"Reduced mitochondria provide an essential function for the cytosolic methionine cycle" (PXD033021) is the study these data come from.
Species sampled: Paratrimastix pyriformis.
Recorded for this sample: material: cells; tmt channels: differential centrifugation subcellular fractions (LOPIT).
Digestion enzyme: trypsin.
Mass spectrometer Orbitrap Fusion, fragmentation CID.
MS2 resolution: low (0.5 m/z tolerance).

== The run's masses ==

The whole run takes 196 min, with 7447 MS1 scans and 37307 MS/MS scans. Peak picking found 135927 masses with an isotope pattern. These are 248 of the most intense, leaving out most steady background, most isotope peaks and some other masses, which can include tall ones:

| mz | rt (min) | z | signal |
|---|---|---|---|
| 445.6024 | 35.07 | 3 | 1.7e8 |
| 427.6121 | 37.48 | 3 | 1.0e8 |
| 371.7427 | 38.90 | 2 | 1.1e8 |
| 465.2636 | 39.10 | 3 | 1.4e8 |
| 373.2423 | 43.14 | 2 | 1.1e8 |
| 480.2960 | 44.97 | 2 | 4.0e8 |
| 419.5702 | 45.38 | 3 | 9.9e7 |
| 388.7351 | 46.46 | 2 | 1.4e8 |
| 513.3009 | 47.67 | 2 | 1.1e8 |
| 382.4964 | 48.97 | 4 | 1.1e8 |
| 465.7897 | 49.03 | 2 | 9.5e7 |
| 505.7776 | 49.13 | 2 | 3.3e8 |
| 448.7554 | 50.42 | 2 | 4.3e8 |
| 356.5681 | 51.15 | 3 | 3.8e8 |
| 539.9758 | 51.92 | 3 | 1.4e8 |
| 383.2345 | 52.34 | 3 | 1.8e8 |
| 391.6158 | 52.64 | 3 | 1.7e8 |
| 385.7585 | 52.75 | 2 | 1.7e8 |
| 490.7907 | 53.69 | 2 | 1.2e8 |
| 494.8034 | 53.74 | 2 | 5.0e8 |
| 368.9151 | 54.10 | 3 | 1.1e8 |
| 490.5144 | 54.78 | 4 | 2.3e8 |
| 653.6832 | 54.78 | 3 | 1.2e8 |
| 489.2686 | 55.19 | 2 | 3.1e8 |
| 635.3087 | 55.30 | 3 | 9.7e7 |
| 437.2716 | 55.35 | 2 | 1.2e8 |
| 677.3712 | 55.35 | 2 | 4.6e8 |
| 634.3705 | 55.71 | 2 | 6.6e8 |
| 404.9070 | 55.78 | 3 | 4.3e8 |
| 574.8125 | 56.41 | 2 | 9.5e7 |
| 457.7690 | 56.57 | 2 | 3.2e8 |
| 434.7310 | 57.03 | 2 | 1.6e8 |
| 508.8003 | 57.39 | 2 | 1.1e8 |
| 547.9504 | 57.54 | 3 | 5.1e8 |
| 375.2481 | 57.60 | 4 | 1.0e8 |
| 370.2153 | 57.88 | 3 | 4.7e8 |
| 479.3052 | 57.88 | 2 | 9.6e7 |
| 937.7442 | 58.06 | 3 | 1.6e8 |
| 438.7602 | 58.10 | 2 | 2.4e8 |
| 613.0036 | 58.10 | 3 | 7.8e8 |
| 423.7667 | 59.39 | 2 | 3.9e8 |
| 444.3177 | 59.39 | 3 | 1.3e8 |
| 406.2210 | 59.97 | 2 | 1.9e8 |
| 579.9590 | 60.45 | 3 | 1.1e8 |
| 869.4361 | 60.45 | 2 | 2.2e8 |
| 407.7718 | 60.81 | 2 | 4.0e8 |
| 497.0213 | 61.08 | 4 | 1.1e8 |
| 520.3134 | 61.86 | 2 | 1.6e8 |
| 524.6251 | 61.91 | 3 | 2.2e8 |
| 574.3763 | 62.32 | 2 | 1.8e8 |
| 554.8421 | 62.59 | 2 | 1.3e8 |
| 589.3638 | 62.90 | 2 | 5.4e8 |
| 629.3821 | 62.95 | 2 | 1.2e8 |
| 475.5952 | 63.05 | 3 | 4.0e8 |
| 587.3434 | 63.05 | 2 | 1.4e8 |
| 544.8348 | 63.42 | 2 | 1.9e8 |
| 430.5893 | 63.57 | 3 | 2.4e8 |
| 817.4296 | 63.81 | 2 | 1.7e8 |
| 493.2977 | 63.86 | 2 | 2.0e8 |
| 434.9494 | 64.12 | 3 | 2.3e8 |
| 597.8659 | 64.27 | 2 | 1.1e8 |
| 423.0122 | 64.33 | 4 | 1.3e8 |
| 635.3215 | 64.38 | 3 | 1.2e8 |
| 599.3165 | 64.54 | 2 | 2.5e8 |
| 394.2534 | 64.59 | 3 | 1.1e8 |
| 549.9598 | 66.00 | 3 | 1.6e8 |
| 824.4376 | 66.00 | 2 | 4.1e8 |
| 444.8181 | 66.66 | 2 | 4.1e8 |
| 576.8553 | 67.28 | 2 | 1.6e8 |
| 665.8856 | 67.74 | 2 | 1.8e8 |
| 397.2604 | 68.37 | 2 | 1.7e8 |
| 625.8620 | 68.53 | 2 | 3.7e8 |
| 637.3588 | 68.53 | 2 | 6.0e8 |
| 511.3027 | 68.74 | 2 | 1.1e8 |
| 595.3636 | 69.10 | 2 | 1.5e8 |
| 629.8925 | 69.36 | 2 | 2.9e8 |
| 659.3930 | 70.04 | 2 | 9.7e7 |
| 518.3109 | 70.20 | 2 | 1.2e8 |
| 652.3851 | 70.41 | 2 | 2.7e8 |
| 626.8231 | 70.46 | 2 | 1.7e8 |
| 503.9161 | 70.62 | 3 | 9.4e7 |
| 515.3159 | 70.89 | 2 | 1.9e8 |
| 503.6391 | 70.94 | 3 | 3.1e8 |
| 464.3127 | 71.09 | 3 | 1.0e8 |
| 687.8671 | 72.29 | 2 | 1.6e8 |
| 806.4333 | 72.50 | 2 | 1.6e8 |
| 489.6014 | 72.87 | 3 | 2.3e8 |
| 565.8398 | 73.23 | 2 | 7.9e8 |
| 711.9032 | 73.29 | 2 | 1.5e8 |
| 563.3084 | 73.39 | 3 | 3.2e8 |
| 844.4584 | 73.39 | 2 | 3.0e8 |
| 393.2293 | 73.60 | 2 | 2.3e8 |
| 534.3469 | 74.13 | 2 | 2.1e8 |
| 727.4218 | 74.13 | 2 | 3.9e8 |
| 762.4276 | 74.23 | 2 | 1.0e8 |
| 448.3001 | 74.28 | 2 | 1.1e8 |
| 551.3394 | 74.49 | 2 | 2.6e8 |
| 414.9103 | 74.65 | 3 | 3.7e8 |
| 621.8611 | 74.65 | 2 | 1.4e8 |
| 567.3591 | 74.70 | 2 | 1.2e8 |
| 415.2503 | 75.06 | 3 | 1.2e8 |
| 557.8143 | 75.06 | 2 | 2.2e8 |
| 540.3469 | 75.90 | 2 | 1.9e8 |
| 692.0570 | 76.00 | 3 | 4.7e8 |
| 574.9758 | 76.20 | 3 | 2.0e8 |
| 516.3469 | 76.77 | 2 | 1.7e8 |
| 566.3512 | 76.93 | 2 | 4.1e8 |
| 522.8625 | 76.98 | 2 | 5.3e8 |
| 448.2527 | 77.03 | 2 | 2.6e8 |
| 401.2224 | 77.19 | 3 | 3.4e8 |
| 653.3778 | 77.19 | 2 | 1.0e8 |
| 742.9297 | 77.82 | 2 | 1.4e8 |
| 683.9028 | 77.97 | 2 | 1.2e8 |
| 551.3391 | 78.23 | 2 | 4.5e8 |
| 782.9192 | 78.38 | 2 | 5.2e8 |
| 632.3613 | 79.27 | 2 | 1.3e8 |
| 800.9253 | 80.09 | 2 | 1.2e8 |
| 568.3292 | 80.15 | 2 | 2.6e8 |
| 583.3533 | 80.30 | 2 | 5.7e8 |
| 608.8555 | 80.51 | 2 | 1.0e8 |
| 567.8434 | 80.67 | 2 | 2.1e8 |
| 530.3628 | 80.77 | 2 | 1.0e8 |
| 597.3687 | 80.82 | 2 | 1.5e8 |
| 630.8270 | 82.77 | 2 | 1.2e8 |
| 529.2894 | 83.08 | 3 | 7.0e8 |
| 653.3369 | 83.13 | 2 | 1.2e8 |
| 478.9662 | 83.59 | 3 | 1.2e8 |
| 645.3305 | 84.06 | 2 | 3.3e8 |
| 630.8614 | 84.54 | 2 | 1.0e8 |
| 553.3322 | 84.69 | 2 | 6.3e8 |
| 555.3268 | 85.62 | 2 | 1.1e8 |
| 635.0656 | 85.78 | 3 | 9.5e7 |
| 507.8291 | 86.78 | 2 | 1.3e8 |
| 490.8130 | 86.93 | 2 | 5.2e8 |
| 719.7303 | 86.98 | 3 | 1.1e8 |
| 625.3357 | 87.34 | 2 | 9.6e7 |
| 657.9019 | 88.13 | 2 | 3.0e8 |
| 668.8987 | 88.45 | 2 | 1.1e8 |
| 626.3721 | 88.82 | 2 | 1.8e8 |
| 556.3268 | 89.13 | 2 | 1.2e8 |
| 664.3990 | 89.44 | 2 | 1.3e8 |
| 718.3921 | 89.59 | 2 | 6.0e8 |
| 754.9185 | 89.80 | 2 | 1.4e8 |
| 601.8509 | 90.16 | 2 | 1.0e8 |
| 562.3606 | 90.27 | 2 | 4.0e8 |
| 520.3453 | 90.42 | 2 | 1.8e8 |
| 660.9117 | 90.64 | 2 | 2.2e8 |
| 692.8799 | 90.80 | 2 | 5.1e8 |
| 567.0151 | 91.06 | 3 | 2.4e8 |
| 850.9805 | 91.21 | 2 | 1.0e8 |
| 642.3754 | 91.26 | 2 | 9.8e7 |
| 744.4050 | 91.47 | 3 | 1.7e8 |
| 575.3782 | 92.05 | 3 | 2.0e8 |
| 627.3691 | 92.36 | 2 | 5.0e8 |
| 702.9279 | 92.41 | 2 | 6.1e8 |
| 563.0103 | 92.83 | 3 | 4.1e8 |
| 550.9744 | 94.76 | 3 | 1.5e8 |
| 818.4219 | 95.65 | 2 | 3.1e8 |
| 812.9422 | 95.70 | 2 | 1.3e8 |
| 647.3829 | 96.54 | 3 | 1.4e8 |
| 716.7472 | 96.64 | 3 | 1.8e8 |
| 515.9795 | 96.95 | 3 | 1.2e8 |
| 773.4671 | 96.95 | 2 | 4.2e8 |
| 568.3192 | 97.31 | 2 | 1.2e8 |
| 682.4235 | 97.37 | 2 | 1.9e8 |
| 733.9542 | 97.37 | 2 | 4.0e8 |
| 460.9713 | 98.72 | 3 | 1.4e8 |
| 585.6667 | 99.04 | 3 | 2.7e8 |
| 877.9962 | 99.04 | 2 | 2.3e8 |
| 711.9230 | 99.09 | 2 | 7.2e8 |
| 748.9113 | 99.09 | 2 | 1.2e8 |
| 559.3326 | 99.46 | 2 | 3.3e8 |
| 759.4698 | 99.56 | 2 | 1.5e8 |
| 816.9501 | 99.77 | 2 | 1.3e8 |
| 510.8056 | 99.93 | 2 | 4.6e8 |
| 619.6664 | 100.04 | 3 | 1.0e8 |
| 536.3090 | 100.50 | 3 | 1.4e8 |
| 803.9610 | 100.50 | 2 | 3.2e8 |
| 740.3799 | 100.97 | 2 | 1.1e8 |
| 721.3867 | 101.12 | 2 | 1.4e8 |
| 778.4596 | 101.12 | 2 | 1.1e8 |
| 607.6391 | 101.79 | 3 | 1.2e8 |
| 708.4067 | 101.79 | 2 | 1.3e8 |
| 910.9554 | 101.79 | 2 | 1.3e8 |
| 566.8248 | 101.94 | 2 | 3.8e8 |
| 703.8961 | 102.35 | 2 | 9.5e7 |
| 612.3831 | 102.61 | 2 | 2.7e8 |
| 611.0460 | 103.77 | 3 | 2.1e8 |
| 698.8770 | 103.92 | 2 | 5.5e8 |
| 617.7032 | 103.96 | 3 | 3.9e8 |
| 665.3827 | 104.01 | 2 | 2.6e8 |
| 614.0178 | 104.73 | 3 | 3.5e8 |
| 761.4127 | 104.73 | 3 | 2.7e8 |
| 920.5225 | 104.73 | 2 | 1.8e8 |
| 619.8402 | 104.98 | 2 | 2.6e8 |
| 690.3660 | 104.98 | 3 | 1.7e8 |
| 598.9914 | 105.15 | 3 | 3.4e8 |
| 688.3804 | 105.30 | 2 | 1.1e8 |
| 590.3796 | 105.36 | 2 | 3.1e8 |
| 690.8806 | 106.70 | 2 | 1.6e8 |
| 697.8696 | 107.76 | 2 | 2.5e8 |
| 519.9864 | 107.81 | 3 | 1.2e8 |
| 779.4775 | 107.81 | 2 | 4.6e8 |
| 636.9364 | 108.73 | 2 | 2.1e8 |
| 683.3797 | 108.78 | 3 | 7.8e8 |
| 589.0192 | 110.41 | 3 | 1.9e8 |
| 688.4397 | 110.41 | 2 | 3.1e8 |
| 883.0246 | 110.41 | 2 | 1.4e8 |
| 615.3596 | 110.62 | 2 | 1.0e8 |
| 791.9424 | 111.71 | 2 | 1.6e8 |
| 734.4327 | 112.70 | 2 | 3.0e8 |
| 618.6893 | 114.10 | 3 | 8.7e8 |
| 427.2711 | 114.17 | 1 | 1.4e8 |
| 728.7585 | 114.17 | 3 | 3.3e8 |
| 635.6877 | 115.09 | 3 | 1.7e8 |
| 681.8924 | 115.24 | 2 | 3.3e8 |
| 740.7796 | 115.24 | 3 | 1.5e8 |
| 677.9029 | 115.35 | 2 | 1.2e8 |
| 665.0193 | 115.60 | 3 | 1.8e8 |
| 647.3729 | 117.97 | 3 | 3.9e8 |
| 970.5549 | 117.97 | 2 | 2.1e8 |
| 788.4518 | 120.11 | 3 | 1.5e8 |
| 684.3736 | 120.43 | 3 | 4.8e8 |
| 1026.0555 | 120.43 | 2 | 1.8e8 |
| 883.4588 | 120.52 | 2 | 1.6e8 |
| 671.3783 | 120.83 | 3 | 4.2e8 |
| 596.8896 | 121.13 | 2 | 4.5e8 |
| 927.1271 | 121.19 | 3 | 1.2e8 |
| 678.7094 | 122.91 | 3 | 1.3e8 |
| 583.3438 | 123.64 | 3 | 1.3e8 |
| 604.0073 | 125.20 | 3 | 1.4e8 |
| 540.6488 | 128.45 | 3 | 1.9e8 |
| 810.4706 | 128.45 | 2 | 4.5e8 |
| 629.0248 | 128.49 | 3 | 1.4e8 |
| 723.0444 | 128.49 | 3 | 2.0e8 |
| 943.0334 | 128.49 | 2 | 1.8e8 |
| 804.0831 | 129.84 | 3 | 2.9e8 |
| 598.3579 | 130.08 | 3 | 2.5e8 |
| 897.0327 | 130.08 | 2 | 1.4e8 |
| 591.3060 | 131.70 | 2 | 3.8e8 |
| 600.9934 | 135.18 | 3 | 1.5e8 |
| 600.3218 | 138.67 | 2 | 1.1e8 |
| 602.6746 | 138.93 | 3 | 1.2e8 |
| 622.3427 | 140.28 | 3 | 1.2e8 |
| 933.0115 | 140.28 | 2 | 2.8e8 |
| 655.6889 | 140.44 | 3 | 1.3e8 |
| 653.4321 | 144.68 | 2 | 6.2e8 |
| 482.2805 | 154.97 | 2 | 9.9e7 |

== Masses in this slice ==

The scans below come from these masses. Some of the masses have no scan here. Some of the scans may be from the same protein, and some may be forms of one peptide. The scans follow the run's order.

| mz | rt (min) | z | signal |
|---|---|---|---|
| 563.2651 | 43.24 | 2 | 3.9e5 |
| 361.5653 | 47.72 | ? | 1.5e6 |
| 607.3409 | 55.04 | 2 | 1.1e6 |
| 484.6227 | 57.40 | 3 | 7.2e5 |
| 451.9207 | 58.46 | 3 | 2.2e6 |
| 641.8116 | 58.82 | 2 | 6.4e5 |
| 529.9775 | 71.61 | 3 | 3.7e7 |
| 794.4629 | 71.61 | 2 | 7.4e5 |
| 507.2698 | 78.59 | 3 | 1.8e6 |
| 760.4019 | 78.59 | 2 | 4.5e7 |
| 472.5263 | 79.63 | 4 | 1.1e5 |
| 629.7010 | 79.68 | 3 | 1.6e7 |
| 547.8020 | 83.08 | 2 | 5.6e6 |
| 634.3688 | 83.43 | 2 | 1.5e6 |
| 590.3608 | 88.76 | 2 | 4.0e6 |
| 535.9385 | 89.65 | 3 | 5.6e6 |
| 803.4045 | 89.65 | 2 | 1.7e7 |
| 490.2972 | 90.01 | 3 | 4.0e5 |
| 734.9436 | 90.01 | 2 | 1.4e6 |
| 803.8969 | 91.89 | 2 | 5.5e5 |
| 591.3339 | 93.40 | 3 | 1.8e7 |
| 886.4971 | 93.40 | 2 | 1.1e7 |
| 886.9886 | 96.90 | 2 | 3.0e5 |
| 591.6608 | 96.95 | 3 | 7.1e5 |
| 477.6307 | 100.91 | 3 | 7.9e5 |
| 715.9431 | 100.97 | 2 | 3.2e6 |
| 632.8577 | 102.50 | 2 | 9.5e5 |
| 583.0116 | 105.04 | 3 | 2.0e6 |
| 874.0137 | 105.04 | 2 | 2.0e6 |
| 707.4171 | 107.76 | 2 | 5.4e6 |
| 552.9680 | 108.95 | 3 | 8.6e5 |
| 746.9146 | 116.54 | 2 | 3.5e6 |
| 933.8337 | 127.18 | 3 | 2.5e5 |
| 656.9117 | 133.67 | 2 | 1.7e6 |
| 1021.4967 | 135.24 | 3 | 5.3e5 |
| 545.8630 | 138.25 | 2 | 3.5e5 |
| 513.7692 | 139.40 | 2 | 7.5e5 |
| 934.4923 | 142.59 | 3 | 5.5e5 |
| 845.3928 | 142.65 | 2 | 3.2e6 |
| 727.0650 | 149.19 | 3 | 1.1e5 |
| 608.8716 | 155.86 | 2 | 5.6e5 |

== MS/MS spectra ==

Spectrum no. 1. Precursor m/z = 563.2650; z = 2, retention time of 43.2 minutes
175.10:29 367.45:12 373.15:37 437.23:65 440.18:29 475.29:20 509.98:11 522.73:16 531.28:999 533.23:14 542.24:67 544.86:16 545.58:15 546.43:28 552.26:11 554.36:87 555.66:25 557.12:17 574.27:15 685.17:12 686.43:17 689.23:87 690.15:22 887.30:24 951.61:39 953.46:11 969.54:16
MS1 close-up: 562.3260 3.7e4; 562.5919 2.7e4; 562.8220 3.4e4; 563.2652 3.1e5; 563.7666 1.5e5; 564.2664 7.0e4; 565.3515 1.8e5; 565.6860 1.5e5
ID: (tmt)-NMVDM(ox)DR (0.99)
Labelled peaks:
175.10,y1
437.23,y3
475.29,b2
546.43,a3
554.36,prec-H2O++
689.23,b4
690.15,b4 isotope
951.61,b6

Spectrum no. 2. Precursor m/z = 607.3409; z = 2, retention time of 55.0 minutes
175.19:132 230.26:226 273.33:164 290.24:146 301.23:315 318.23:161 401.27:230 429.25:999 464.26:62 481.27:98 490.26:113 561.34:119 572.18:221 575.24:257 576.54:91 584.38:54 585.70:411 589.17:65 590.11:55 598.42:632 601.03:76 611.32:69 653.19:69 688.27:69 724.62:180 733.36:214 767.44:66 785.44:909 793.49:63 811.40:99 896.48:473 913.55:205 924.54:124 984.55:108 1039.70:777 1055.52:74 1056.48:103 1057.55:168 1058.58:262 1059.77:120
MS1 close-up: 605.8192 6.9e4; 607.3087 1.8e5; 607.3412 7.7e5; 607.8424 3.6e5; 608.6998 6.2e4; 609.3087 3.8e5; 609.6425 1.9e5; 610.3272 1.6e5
ID: (tmt)-AQPPTSLDR (0.99)
Labelled peaks:
175.19,y1
273.33,a1
290.24,y2
301.23,b1
401.27,a2
429.25,b2
490.26,y4
598.42,prec-H2O++
688.27,y6
767.44,y7-H2O
785.44,y7
793.49,b6-H2O
811.40,b6
913.55,y8
924.54,b7
1039.70,b8

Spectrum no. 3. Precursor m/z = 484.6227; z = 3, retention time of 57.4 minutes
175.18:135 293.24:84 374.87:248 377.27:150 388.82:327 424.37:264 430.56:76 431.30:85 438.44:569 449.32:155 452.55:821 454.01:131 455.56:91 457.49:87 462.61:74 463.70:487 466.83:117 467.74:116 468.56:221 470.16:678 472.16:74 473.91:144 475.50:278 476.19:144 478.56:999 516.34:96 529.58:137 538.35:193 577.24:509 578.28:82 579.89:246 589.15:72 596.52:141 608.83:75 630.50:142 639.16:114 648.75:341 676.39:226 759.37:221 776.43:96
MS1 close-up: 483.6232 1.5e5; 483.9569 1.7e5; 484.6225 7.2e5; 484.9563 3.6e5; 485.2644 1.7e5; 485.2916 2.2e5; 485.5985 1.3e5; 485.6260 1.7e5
ID: (tmt)-RGGLYVVTTTR (0.99)
Labelled peaks:
175.18,y1
377.27,y3
388.82,b5++
438.44,b6++
529.58,b8-H2O++
538.35,b8++
577.24,y5
578.28,y5 isotope
579.89,b9-H2O++
589.15,b9++
630.50,b10-H2O++
676.39,y6
776.43,b5

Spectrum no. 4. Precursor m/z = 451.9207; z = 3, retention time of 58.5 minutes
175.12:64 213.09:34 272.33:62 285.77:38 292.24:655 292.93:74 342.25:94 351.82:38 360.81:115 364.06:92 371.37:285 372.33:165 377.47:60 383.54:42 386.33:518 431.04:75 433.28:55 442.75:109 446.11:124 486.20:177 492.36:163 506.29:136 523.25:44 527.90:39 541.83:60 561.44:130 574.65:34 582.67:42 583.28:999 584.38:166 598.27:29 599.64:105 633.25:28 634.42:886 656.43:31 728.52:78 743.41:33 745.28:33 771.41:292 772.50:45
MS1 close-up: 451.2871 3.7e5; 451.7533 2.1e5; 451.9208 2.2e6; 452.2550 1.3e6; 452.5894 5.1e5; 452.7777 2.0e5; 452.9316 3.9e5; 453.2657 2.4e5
ID: (tmt)-YLQHPDVPR (0.99)
Labelled peaks:
175.12,y1
292.24,y5++
360.81,y6++
371.37,y3
386.33,b4++
446.11,prec-H2O+++
486.20,y4
492.36,b6++
506.29,b2
541.83,b7++
583.28,y5
584.38,y5 isotope
634.42,b3
771.41,b4
772.50,b4 isotope

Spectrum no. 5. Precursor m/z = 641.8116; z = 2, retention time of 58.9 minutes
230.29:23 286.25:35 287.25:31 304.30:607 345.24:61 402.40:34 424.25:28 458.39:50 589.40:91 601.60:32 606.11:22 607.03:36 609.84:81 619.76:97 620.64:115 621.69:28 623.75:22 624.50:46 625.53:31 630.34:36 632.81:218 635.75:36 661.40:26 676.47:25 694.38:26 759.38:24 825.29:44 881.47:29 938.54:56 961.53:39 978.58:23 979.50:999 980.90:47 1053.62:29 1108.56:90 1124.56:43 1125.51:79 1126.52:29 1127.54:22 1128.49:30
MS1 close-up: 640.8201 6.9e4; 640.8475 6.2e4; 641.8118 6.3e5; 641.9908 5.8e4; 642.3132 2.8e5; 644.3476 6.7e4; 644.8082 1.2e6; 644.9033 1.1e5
ID: (tmt)-DIMSTSDER (0.95)
Labelled peaks:
286.25,y2-H2O
304.30,y2
345.24,b1
458.39,b2
589.40,b3
632.81,prec-H2O++
694.38,y6
759.38,b5-H2O
825.29,y7
938.54,y8
961.53,b7-H2O
979.50,b7
1108.56,b8

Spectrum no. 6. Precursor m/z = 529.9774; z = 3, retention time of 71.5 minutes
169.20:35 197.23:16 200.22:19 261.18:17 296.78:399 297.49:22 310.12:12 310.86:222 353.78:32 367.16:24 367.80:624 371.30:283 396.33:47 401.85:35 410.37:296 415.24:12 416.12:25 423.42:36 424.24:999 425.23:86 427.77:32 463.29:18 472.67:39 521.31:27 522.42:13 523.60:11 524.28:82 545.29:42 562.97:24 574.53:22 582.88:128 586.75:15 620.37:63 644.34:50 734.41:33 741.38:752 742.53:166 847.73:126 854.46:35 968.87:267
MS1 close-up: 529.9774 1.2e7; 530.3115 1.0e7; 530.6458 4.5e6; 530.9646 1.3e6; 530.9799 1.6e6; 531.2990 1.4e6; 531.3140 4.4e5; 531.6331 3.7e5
ID: (tmt)-GHPVNIPVEQLR (0.99)
Labelled peaks:
310.86,b4++
367.80,b5++
371.30,y6++
396.33,a2
416.12,y3
424.24,b2 or b6++
427.77,y7++
472.67,b7++
521.31,b3
524.28,prec-H2O+++
545.29,y4
582.88,y10++
620.37,b4
644.34,y5
734.41,b5
741.38,y6
742.53,y6 isotope
854.46,y7

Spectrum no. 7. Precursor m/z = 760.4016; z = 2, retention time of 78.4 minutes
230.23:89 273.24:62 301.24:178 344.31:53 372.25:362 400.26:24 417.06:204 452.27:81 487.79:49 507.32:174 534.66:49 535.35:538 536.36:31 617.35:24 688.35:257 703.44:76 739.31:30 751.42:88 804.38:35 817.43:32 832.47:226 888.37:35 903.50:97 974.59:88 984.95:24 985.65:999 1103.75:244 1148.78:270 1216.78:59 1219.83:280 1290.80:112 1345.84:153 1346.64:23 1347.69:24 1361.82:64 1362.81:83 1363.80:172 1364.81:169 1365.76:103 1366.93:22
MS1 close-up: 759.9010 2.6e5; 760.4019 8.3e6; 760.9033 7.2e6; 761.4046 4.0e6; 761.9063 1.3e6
ID: (tmt)-AAYPAEAAELER (0.99)
Labelled peaks:
273.24,a1
301.24,b1
344.31,a2
372.25,b2
507.32,a3
535.35,b3
536.36,b3 isotope
617.35,y5
688.35,y6
703.44,b5
751.42,prec-H2O++
817.43,y7
832.47,b6
888.37,y8
903.50,b7
974.59,b8
985.65,y9
1103.75,b9
1148.78,y10
1216.78,b10
1219.83,y11
1345.84,b11

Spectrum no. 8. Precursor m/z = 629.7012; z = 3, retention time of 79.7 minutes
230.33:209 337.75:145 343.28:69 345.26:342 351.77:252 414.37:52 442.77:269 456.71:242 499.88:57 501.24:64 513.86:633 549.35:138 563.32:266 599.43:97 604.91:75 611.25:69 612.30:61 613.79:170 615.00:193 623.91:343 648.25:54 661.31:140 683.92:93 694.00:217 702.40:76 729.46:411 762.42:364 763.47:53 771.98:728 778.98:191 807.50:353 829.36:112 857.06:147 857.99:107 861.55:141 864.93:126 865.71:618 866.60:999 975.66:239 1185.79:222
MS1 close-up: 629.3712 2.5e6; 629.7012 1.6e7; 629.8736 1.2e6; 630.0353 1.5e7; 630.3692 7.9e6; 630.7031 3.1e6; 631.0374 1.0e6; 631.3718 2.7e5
ID: (tmt)-DK(tmt)PINVTC(cam)AVGVR (0.99)
Labelled peaks:
345.26,b1
351.77,b2++
456.71,b4++
501.24,y5
513.86,b5++
563.32,b6++
604.91,b7-H2O++
613.79,b7++
623.91,prec-H2O+++
661.31,y6
694.00,b8++
702.40,b2
729.46,b9++
762.42,y7
763.47,y7 isotope
771.98,y12++
778.98,b10++
807.50,b11++
857.06,b12++
861.55,y8
975.66,y9
1185.79,y11

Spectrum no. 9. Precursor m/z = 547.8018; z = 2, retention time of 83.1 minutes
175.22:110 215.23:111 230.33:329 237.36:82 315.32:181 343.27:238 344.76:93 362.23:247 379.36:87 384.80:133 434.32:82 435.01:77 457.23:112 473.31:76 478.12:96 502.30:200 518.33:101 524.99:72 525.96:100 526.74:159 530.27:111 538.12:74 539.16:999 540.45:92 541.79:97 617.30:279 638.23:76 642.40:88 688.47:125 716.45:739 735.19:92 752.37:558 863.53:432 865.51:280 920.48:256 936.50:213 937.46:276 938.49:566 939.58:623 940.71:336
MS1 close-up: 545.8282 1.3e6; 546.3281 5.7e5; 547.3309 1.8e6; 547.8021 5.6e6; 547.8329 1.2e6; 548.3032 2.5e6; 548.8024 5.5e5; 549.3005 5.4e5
ID: (tmt)-INC(cam)VFGR (0.99)
Labelled peaks:
175.22,y1
315.32,a1
343.27,b1
362.23,y3-NH3
379.36,y3
457.23,b2
539.16,prec-H2O++
617.30,b3
638.23,y5
716.45,b4
752.37,y6
863.53,b5
920.48,b6

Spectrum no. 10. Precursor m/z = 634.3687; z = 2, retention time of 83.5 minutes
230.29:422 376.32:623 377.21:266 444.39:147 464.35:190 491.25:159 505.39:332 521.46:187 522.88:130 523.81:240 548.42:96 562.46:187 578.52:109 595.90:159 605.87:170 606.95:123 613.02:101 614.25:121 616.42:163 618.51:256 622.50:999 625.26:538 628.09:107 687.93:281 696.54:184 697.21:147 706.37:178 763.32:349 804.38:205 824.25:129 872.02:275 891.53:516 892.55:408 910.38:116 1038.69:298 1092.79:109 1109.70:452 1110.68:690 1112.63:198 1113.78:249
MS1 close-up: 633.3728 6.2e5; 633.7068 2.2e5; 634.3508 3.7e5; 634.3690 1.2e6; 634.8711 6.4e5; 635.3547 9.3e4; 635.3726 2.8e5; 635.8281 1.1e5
ID: (tmt)-FSGLEEK(tmt) (0.65)
Labelled peaks:
376.32,y1
464.35,b2
505.39,y2
521.46,b3
616.42,b4-H2O or y3-H2O
625.26,prec-H2O++
763.32,b5
804.38,y5
891.53,y6

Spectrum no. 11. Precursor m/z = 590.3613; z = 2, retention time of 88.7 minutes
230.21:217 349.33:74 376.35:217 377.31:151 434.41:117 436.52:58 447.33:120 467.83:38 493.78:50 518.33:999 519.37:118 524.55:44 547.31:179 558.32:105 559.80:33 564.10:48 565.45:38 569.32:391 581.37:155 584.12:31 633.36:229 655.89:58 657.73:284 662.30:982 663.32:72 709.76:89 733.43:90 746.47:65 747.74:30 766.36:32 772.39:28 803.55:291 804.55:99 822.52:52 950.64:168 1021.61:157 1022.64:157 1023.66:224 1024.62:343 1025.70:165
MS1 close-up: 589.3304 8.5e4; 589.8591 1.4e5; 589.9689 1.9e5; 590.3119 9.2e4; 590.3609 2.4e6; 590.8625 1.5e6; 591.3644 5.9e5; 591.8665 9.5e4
ID: (tmt)-FGLDAAK(tmt) (0.99)
Labelled peaks:
349.33,a1
376.35,y1
377.31,b1
434.41,b2
447.33,y2
518.33,y3
547.31,b3
581.37,prec-H2O++
633.36,y4
662.30,b4
663.32,b4 isotope
733.43,b5
746.47,y5
803.55,y6

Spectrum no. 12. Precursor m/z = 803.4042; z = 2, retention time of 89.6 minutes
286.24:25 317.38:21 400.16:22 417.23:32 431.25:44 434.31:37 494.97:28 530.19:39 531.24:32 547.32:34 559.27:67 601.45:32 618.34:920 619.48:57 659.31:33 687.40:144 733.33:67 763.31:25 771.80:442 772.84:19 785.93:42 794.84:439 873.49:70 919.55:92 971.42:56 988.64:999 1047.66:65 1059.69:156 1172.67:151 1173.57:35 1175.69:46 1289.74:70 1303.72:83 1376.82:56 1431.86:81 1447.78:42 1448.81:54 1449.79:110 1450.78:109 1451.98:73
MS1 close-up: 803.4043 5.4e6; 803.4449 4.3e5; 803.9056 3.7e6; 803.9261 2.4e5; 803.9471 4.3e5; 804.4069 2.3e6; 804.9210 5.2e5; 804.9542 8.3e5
ID: (tmt)-SNQQWDALMQR (0.99)
Labelled peaks:
286.24,y2-NH3
317.38,b1
417.23,y3-NH3
431.25,b2
434.31,y3
547.32,y4
559.27,b3
601.45,y5-NH3
618.34,y5
619.48,y5 isotope
659.31,a4
687.40,b4
733.33,y6
794.84,prec-H2O++
873.49,b5
919.55,y7
971.42,b6-NH3
988.64,b6
1047.66,y8
1059.69,b7
1172.67,b8
1173.57,b8 isotope
1175.69,y9
1289.74,y10
1303.72,b9
1431.86,b10

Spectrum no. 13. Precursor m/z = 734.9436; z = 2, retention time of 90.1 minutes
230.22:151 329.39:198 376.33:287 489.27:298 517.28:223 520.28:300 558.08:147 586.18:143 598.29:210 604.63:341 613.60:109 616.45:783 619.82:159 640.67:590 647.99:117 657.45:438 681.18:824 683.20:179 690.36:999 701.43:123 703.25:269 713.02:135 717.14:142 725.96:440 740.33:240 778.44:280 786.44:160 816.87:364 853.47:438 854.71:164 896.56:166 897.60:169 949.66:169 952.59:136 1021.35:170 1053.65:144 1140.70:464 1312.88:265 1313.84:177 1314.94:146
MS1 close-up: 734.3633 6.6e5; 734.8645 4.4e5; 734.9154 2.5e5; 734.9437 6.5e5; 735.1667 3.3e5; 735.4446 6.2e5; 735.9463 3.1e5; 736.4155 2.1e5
ID: (tmt)-VSTVIGYGSK(tmt) (0.99)
Labelled peaks:
329.39,b1
376.33,y1
489.27,a3
517.28,b3
520.28,y3
598.29,b4-H2O
616.45,b4
683.20,y4
725.96,prec-H2O++
740.33,y5
786.44,b6
853.47,y6
949.66,b7
952.59,y7
1053.65,y8
1140.70,y9

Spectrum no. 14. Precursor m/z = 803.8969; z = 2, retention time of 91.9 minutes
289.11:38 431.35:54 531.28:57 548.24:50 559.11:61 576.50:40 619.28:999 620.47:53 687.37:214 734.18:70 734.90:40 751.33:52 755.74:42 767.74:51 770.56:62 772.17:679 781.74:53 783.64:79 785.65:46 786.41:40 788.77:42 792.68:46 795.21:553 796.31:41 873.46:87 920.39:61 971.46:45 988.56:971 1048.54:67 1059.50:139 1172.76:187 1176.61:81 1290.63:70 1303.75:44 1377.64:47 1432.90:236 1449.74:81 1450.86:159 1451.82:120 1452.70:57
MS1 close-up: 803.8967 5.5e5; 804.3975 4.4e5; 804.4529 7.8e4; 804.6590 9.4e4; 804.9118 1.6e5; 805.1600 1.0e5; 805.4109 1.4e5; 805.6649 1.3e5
Compared with scan 12, the neutral mass is about 0.99 Da heavier. The peaks in common include that scan's b2, b4, b5, b6, b7, b8 and b9.
ID: (tmt)-SNQQWDALMQ(deam)R (0.99)
Labelled peaks:
289.11,a1
431.35,b2
548.24,y4
619.28,y5
620.47,y5 isotope
687.37,b4
795.21,prec-H2O++
873.46,b5
920.39,y7
971.46,b6-NH3
988.56,b6
1048.54,y8
1059.50,b7
1172.76,b8
1176.61,y9
1290.63,y10
1303.75,b9
1432.90,b10

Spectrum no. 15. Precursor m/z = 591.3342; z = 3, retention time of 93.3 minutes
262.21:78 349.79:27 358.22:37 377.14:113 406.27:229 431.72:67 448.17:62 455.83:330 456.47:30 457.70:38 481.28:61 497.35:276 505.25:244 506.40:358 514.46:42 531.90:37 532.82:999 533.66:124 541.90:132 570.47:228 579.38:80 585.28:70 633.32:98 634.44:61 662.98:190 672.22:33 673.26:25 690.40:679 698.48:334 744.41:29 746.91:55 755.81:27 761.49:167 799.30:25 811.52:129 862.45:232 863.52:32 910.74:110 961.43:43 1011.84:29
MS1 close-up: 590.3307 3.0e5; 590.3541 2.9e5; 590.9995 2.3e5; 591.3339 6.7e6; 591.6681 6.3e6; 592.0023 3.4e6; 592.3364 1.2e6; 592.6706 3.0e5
ID: (tmt)-VLGAQIVTAGQGADSR (0.99)
Labelled peaks:
262.21,y2
377.14,y3
406.27,b6++
431.72,y9++
448.17,y4
455.83,b7++
497.35,b8-H2O++
505.25,y5
506.40,b8++
532.82,b9-H2O++
541.90,b9++
570.47,b4
633.32,y6
662.98,b12++
690.40,y7
698.48,b5 or b13++
744.41,y8-NH3
761.49,y8
811.52,b6
862.45,y9
863.52,y9 isotope
910.74,b7
961.43,y10

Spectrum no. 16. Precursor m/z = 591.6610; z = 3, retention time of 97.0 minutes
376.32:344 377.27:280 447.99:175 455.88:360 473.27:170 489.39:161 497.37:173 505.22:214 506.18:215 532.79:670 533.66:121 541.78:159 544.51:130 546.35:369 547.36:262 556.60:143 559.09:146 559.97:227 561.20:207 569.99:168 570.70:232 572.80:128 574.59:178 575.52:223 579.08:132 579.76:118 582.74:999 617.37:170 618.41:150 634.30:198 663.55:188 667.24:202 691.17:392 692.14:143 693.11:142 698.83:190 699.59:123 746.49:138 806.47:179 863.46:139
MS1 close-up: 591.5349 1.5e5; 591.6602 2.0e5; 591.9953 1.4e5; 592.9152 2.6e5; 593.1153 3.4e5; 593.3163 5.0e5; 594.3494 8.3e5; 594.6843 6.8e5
Against scan 15, the neutral mass is about 0.98 Da heavier. Recurring here: scan 15's b7++, b9++ and y5.
ID: (tmt)-VLGAQIVTAGQ(deam)GADSR (0.95)
Labelled peaks:
455.88,b7++
505.22,y5
532.79,b9-H2O++
541.78,b9++
634.30,y6
663.55,b12++
691.17,y7
692.14,y7 isotope
698.83,b13++
863.46,y9

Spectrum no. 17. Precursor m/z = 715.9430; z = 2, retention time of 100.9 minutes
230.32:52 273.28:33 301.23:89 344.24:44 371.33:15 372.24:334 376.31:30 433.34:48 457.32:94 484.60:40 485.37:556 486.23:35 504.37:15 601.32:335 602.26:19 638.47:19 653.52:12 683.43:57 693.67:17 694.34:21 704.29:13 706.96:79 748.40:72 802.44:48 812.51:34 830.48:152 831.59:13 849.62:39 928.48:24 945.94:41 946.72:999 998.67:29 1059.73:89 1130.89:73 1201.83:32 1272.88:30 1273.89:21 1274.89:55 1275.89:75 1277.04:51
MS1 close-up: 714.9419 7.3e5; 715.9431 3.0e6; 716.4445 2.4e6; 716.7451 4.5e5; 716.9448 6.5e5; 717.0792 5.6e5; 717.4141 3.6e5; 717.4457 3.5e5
ID: (tmt)-AALPTFPAGK(tmt) (0.99)
Labelled peaks:
273.28,a1
301.23,b1
344.24,a2
372.24,b2
376.31,y1
433.34,y2
457.32,a3
485.37,b3
486.23,b3 isotope
504.37,y3
601.32,y4
602.26,y4 isotope
683.43,b5
706.96,prec-H2O++
748.40,y5
802.44,a6
812.51,b6-H2O
830.48,b6
849.62,y6
928.48,y7-H2O
946.72,y7
998.67,b8
1059.73,y8
1130.89,y9

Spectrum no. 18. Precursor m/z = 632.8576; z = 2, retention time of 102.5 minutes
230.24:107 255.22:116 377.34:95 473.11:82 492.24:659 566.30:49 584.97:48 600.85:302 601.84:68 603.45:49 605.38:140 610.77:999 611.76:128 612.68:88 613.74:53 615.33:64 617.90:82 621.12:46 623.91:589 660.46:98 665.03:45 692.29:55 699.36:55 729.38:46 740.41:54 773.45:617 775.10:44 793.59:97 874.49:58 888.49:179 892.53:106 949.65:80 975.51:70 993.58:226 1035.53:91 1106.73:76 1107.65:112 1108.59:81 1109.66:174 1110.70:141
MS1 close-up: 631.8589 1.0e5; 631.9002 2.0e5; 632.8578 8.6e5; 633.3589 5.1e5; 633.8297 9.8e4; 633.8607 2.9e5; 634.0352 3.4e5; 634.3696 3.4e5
ID: (tmt)-FDLSTVTPR (0.99)
Labelled peaks:
255.22,y2-NH3
377.34,b1
492.24,b2
605.38,b3
623.91,prec-H2O++
660.46,y6
692.29,b4
773.45,y7
793.59,b5
874.49,b6-H2O
888.49,y8
892.53,b6
975.51,b7-H2O
993.58,b7

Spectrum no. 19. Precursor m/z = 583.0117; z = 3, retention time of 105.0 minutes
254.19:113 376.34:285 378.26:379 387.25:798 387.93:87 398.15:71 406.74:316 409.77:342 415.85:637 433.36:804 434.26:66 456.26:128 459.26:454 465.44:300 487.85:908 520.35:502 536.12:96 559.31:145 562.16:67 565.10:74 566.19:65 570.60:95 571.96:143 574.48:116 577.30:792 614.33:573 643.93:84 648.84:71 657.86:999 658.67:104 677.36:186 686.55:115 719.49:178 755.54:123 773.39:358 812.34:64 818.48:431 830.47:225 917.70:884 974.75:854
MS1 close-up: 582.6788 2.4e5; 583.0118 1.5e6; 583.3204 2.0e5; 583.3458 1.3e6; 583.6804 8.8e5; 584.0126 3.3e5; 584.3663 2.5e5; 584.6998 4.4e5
ID: (tmt)-GSLTMVVGPVGSGK(tmt) (0.99)
Labelled peaks:
376.34,y1
387.25,y6++
415.85,y7++
433.36,y2
434.26,y2 isotope
456.26,y8-H2O++
459.26,a3 or b7++
465.44,y8++
487.85,b8++
520.35,y3
536.12,b9++
559.31,y4-H2O
614.33,b11++
648.84,b12-H2O++
657.86,b12++
677.36,b13-H2O++
686.55,b13++
719.49,b5
755.54,y6-H2O
773.39,y6
818.48,b6
830.47,y7
917.70,b7
974.75,b8

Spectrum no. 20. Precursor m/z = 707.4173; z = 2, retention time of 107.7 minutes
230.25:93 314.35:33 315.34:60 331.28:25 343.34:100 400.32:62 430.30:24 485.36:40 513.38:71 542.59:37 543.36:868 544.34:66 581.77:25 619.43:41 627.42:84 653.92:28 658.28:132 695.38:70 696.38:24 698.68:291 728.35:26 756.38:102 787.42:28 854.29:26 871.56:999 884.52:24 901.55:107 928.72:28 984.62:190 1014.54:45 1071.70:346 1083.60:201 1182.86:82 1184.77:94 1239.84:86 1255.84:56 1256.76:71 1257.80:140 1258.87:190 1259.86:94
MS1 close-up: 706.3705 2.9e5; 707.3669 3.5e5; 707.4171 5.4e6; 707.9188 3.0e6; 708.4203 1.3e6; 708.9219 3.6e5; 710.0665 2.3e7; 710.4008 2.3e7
ID: (tmt)-LGLNEDLVVGR (0.99)
Labelled peaks:
314.35,y3-NH3
315.34,a1
331.28,y3
343.34,b1
400.32,b2
430.30,y4
485.36,a3
513.38,b3
543.36,y5
544.34,y5 isotope
627.42,b4
658.28,y6
698.68,prec-H2O++
756.38,b5
787.42,y7
871.56,b6
884.52,y8-NH3
901.55,y8
984.62,b7
1014.54,y9
1071.70,y10
1083.60,b8
1182.86,b9
1239.84,b10

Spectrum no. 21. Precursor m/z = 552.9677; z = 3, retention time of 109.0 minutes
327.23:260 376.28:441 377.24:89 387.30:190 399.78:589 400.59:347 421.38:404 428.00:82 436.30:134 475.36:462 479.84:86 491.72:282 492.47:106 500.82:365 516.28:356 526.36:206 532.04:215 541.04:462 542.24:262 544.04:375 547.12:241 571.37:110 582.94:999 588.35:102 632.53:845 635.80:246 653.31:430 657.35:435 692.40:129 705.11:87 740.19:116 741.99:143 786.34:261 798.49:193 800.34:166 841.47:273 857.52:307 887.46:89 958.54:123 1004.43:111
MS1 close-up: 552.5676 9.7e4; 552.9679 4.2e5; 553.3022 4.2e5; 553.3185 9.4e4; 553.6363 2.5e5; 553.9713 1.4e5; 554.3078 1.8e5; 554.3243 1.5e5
ID: (tmt)-VNVDEAFHELVR (0.99)
Labelled peaks:
327.23,y5++
387.30,y3
436.30,y7++
491.72,y8-H2O++
500.82,y8++
516.28,y4
547.12,prec-H2O+++
571.37,b8++
635.80,b9++
653.31,y5
657.35,b4
692.40,b10++
741.99,b11++
786.34,b5
800.34,y6
857.52,b6
1004.43,b7

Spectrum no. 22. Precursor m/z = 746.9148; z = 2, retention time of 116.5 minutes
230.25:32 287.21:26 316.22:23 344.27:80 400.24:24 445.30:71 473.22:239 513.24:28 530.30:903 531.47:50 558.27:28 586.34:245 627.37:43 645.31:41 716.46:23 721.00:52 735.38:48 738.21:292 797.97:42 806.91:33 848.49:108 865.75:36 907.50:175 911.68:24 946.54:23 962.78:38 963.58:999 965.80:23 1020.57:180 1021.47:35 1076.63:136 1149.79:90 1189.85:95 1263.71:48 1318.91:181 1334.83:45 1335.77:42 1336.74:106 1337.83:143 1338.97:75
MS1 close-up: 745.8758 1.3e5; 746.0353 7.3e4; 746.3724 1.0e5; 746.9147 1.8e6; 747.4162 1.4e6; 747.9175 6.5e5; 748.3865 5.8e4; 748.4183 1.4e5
ID: (tmt)-NEIYVDLLER (0.99)
Labelled peaks:
287.21,y2-NH3
316.22,a1
344.27,b1
400.24,y3-NH3
445.30,a2
473.22,b2
513.24,y4-NH3
530.30,y4
531.47,y4 isotope
558.27,a3
586.34,b3
627.37,y5-H2O
645.31,y5
738.21,prec-H2O++
848.49,b5
907.50,y7
946.54,b6-NH3
963.58,b6
1020.57,y8
1021.47,y8 isotope
1076.63,b7
1149.79,y9
1189.85,b8
1318.91,b9

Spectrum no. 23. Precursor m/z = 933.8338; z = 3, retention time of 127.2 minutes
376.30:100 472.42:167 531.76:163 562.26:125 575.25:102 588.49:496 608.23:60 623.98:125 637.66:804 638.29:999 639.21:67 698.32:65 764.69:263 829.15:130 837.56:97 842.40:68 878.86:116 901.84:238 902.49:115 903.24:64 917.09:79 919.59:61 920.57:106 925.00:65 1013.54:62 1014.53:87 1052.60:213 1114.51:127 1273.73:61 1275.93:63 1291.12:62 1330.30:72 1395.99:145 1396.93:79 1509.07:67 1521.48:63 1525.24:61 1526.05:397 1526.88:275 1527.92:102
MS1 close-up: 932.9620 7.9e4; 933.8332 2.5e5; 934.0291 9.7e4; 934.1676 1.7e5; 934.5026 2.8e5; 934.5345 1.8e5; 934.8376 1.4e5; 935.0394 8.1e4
ID: (tmt)-LAGHPENNLVPGVEVTTGPLGQGISN (0.90)
Labelled peaks:
531.76,b8++
575.25,y6
588.49,b9++
608.23,b4
638.29,b10++
764.69,b13++
829.15,b14++
842.40,y9
878.86,b15++
1291.12,b24++
1526.05,y16
1526.88,y16 isotope

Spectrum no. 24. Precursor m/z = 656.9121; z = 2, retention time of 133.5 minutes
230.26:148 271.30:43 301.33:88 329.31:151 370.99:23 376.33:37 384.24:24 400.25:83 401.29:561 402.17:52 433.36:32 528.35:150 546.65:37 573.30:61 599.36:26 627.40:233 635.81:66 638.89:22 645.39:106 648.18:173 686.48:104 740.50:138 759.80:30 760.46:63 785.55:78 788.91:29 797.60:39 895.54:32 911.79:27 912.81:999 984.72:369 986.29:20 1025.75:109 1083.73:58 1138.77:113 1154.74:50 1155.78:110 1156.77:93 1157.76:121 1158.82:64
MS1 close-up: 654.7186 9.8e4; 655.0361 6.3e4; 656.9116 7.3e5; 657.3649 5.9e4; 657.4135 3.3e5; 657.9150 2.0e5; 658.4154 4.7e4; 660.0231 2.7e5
ID: (tmt)-VAQVLGDILR (0.99)
Labelled peaks:
271.30,y2-NH3
301.33,a1
329.31,b1
400.25,b2
401.29,y3
402.17,y3 isotope
528.35,b3
573.30,y5
599.36,a4
627.40,b4
648.18,prec-H2O++
686.48,y6
740.50,b5
785.55,y7
797.60,b6
912.81,b7
984.72,y9
1025.75,b8
1138.77,b9

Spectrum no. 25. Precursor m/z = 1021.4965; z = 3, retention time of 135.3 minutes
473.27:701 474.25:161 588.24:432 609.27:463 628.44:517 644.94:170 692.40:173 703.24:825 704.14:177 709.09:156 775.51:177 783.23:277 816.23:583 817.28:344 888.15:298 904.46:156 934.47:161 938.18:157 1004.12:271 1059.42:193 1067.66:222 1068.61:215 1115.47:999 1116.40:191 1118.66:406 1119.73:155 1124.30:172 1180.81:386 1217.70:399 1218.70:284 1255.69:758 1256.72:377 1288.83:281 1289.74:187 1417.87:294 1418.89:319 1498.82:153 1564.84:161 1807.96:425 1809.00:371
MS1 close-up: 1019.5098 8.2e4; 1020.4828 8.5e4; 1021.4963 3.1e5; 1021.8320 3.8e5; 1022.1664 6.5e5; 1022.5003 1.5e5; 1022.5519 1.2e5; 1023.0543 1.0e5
ID: (tmt)-VMVMDQGQVAEFDQPQTLIDDPNSR (0.90)
Labelled peaks:
473.27,y4
474.25,y4 isotope
588.24,y5
628.44,y11++
644.94,b10++
692.40,y12++
703.24,y6
704.14,y6 isotope
783.23,b12++
816.23,y7
817.28,y7 isotope
888.15,y15++
904.46,b14++
1067.66,b17++
1115.47,b18-H2O++
1118.66,b8
1119.73,b8 isotope
1124.30,b18++
1180.81,b19++
1217.70,b9
1218.70,b9 isotope
1255.69,y11
1256.72,y11 isotope
1288.83,b10
1289.74,b10 isotope
1417.87,b11
1418.89,b11 isotope
1498.82,y13
1564.84,b12
1807.96,b14
1809.00,b14 isotope

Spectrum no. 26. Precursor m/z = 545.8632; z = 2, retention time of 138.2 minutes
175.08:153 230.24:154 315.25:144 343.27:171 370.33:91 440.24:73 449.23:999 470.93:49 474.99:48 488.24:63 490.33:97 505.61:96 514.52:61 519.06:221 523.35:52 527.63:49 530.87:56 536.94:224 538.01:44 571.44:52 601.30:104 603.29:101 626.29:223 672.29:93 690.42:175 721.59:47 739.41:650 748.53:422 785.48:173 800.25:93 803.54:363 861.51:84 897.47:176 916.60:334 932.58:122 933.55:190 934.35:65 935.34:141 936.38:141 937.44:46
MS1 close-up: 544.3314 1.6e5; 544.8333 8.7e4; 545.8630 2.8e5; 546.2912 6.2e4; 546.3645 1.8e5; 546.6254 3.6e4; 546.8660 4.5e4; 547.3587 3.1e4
ID: (tmt)-IFLSLLR (0.75) or (tmt)-LFISLLR (0.25)
Leucine and isoleucine cannot be told apart here.
Labelled peaks (top candidate):
175.08,y1
315.25,a1
343.27,b1
488.24,y4
490.33,b2
536.94,prec-H2O++
601.30,y5
603.29,b3
690.42,b4
748.53,y6
785.48,b5-H2O
803.54,b5
916.60,b6

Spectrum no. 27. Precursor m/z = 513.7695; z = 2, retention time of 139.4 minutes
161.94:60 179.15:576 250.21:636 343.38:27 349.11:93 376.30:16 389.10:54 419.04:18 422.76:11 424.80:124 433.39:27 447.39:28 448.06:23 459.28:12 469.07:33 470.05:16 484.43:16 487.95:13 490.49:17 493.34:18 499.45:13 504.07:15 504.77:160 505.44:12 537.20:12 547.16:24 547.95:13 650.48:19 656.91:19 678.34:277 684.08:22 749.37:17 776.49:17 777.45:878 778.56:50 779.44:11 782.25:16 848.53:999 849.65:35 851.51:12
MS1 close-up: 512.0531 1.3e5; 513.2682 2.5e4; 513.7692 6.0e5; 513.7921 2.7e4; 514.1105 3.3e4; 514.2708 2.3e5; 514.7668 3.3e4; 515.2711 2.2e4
ID: (tmt)-LFGMVAC(cam) (0.99)
Labelled peaks:
161.94,y1-NH3
179.15,y1
250.21,y2
343.38,b1
349.11,y3
504.77,prec-H2O++
547.16,b3
678.34,b4
777.45,b5
778.56,b5 isotope
848.53,b6
849.65,b6 isotope

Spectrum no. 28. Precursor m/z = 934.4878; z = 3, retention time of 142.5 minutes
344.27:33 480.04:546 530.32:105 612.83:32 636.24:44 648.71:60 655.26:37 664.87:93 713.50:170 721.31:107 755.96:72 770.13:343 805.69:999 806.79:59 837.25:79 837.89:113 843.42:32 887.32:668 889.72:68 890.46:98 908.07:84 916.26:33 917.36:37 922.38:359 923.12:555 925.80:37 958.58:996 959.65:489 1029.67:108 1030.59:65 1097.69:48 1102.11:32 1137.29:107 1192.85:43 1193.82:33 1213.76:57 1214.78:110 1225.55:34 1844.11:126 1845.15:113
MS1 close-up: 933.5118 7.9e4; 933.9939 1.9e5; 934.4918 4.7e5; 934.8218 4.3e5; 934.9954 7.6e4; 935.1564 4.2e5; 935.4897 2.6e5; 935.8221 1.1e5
ID: (tmt)-M(ox)TVYDLEQAELAYAPPFSGPK(tmt) (0.90)
Labelled peaks:
480.04,y7++
530.32,y3
713.50,b10++
770.13,b11++
805.69,b12++
843.42,y6-H2O
887.32,b13++
917.36,y15++
922.38,b14++
958.58,y7
959.65,y7 isotope
1029.67,y8
1030.59,y8 isotope
1097.69,b7
1192.85,y9
1193.82,y9 isotope
1225.55,b8
1844.11,b14
1845.15,b14 isotope

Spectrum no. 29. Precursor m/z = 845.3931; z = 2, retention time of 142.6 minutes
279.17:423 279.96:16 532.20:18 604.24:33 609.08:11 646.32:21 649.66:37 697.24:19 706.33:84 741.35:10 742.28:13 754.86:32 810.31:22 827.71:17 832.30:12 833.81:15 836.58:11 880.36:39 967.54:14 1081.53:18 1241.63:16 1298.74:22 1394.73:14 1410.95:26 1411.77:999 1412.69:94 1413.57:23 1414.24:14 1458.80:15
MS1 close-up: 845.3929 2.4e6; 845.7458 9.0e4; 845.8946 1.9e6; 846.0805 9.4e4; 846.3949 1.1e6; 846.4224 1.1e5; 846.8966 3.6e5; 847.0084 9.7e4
ID: (tmt)-GPDFSFSNC(cam)GLPY (0.99)
Labelled peaks:
279.17,y2
646.32,b4
706.33,y6-NH3
810.31,y7
880.36,b6
967.54,b7
1081.53,b8
1241.63,b9
1298.74,b10
1411.77,b11
1412.69,b11 isotope

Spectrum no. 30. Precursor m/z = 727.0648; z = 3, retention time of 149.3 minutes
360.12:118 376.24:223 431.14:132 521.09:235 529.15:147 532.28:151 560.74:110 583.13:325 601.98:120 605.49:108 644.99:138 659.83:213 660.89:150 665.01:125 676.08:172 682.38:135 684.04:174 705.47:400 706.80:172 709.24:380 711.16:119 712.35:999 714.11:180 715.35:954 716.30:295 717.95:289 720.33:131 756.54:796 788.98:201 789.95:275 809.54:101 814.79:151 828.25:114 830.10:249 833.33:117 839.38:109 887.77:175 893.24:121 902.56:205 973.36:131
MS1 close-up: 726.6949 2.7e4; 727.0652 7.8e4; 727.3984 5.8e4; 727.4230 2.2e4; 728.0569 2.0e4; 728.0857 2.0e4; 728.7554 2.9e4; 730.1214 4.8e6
ID: (tmt)-VLSLNPPIGEFTVMNYR (0.90)
Labelled peaks:
529.15,b3
532.28,b8++
560.74,b9++
583.13,y4
682.38,y5
712.35,y12++
756.54,b5

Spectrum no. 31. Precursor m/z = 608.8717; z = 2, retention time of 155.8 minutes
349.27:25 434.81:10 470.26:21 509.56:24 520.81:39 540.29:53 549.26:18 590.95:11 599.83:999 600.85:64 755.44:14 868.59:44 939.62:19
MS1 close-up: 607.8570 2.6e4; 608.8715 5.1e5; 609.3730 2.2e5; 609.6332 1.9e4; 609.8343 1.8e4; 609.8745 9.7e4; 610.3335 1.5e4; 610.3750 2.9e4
ID: (tmt)-ADLILIATGT (0.90)
Labelled peaks:
349.27,y4
599.83,prec-H2O++
755.44,b5
868.59,b6
939.62,b7

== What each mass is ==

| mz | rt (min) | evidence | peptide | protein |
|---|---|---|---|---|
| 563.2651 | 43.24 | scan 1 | (tmt)-NMVDM(ox)DR | Coenzyme A disulfide reductase (A0ABQ8U5N0) |
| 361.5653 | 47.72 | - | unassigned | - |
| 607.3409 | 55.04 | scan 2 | (tmt)-AQPPTSLDR | CBS domain-containing protein (A0ABQ8U091) |
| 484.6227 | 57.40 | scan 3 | (tmt)-RGGLYVVTTTR | Adaptor protein complex 4 (AP-4) (A0ABQ8UJF9) |
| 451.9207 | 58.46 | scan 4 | (tmt)-YLQHPDVPR | CBS domain-containing protein (A0ABQ8U091) |
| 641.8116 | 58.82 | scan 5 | (tmt)-DIMSTSDER | Multidrug resistance-associated protein (A0ABQ8ULP3) |
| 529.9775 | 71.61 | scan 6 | (tmt)-GHPVNIPVEQLR | Coenzyme A disulfide reductase (A0ABQ8U5N0) |
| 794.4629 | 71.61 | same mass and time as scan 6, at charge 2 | (tmt)-GHPVNIPVEQLR | Coenzyme A disulfide reductase (A0ABQ8U5N0) |
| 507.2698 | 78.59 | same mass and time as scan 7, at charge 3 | (tmt)-AAYPAEAAELER | transketolase (A0ABQ8UYJ8) |
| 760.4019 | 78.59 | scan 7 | (tmt)-AAYPAEAAELER | transketolase (A0ABQ8UYJ8) |
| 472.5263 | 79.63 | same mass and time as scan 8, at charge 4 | (tmt)-DK(tmt)PINVTC(cam)AVGVR | Coenzyme A disulfide reductase (A0ABQ8U5N0) |
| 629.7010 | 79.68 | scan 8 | (tmt)-DK(tmt)PINVTC(cam)AVGVR | Coenzyme A disulfide reductase (A0ABQ8U5N0) |
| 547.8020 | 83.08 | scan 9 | (tmt)-INC(cam)VFGR | Adaptor protein complex 4 (AP-4) (A0ABQ8UJF9) |
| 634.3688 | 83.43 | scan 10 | (tmt)-FSGLEEK(tmt) (uncertain) | Multidrug resistance-associated protein (A0ABQ8ULP3), if the peptide is right |
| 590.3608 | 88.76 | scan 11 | (tmt)-FGLDAAK(tmt) | transketolase (A0ABQ8UYJ8) |
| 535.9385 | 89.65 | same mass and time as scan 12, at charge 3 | (tmt)-SNQQWDALMQR | transketolase (A0ABQ8UYJ8) |
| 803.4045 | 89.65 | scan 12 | (tmt)-SNQQWDALMQR | transketolase (A0ABQ8UYJ8) |
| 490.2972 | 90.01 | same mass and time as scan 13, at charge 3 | (tmt)-VSTVIGYGSK(tmt) | transketolase (A0ABQ8UYJ8) |
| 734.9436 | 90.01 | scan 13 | (tmt)-VSTVIGYGSK(tmt) | transketolase (A0ABQ8UYJ8) |
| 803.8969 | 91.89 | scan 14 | (tmt)-SNQQWDALMQ(deam)R | transketolase (A0ABQ8UYJ8) |
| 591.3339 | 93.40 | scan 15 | (tmt)-VLGAQIVTAGQGADSR | Coenzyme A disulfide reductase (A0ABQ8U5N0) |
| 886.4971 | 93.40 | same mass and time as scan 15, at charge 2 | (tmt)-VLGAQIVTAGQGADSR | Coenzyme A disulfide reductase (A0ABQ8U5N0) |
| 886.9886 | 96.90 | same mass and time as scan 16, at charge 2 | (tmt)-VLGAQIVTAGQ(deam)GADSR | Coenzyme A disulfide reductase (A0ABQ8U5N0) |
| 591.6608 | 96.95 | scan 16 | (tmt)-VLGAQIVTAGQ(deam)GADSR | Coenzyme A disulfide reductase (A0ABQ8U5N0) |
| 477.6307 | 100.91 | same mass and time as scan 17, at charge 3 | (tmt)-AALPTFPAGK(tmt) | transketolase (A0ABQ8UYJ8) |
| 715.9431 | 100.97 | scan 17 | (tmt)-AALPTFPAGK(tmt) | transketolase (A0ABQ8UYJ8) |
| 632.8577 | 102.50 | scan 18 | (tmt)-FDLSTVTPR | Adaptor protein complex 4 (AP-4) (A0ABQ8UJF9) |
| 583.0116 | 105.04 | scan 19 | (tmt)-GSLTMVVGPVGSGK(tmt) | Multidrug resistance-associated protein (A0ABQ8ULP3) |
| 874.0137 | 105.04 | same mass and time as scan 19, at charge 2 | (tmt)-GSLTMVVGPVGSGK(tmt) | Multidrug resistance-associated protein (A0ABQ8ULP3) |
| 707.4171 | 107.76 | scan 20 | (tmt)-LGLNEDLVVGR | Adaptor protein complex 4 (AP-4) (A0ABQ8UJF9) |
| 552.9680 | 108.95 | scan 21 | (tmt)-VNVDEAFHELVR | transketolase (A0ABQ8UYJ8) |
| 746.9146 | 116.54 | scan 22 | (tmt)-NEIYVDLLER | Adaptor protein complex 4 (AP-4) (A0ABQ8UJF9) |
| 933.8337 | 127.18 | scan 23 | (tmt)-LAGHPENNLVPGVEVTTGPLGQGISN | transketolase (A0ABQ8UYJ8) |
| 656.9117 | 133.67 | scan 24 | (tmt)-VAQVLGDILR | Uncharacterized protein (A0ABQ8UTS5) |
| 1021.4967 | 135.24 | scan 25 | (tmt)-VMVMDQGQVAEFDQPQTLIDDPNSR | Multidrug resistance-associated protein (A0ABQ8ULP3) |
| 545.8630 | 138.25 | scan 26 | (tmt)-IFLSLLR (I or L uncertain) | Uncharacterized protein (A0ABQ8UTS5) |
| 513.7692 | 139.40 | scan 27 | (tmt)-LFGMVAC(cam) | Coenzyme A disulfide reductase (A0ABQ8U5N0) |
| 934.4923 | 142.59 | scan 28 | (tmt)-M(ox)TVYDLEQAELAYAPPFSGPK(tmt) | Coenzyme A disulfide reductase (A0ABQ8U5N0) |
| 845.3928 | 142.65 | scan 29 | (tmt)-GPDFSFSNC(cam)GLPY | Coenzyme A disulfide reductase (A0ABQ8U5N0) |
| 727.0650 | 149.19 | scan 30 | (tmt)-VLSLNPPIGEFTVMNYR | Adaptor protein complex 4 (AP-4) (A0ABQ8UJF9) |
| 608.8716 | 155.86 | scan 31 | (tmt)-ADLILIATGT | transketolase (A0ABQ8UYJ8) |

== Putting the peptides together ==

- Scans 1, 6, 8, 15, 16, 27, 28 and 29: 7 peptides of Coenzyme A disulfide reductase (PAPYR_10563, A0ABQ8U5N0). These scans cover residues 39-51, 139-145, 395-401, 450-465, 477-497, 546-557 and 566-578 of its 647 residues.
- Scans 2 and 4: 2 peptides of CBS domain-containing protein (PAPYR_13474, A0ABQ8U091). These scans cover residues 7-15 and 54-62 of its 202 residues.
- Scans 3, 9, 18, 20, 22 and 30: 6 peptides of Adaptor protein complex 4 (AP-4) (PAPYR_5907, A0ABQ8UJF9). These scans cover residues 45-53, 857-867, 977-993, 1020-1030 and 1062-1078 of its 1212 residues.
- Scans 5, 19 and 25: 3 peptides of Multidrug resistance-associated protein (PAPYR_4685, A0ABQ8ULP3). These scans cover residues 347-355, 712-725 and 1592-1616 of its 1648 residues. Scan 10 may belong here too.
- Scans 7, 11, 12, 13, 14, 17, 21, 23 and 31: 8 peptides of transketolase (PAPYR_458, A0ABQ8UYJ8). These scans cover residues 122-133, 271-296, 418-427, 451-457, 485-495, 498-509, 521-530 and 728-737 of its 854 residues.
- Scans 24 and 26: 2 peptides of Uncharacterized protein (PAPYR_2803, A0ABQ8UTS5). These scans cover residues 167-173 and 1383-1392 of its 1970 residues.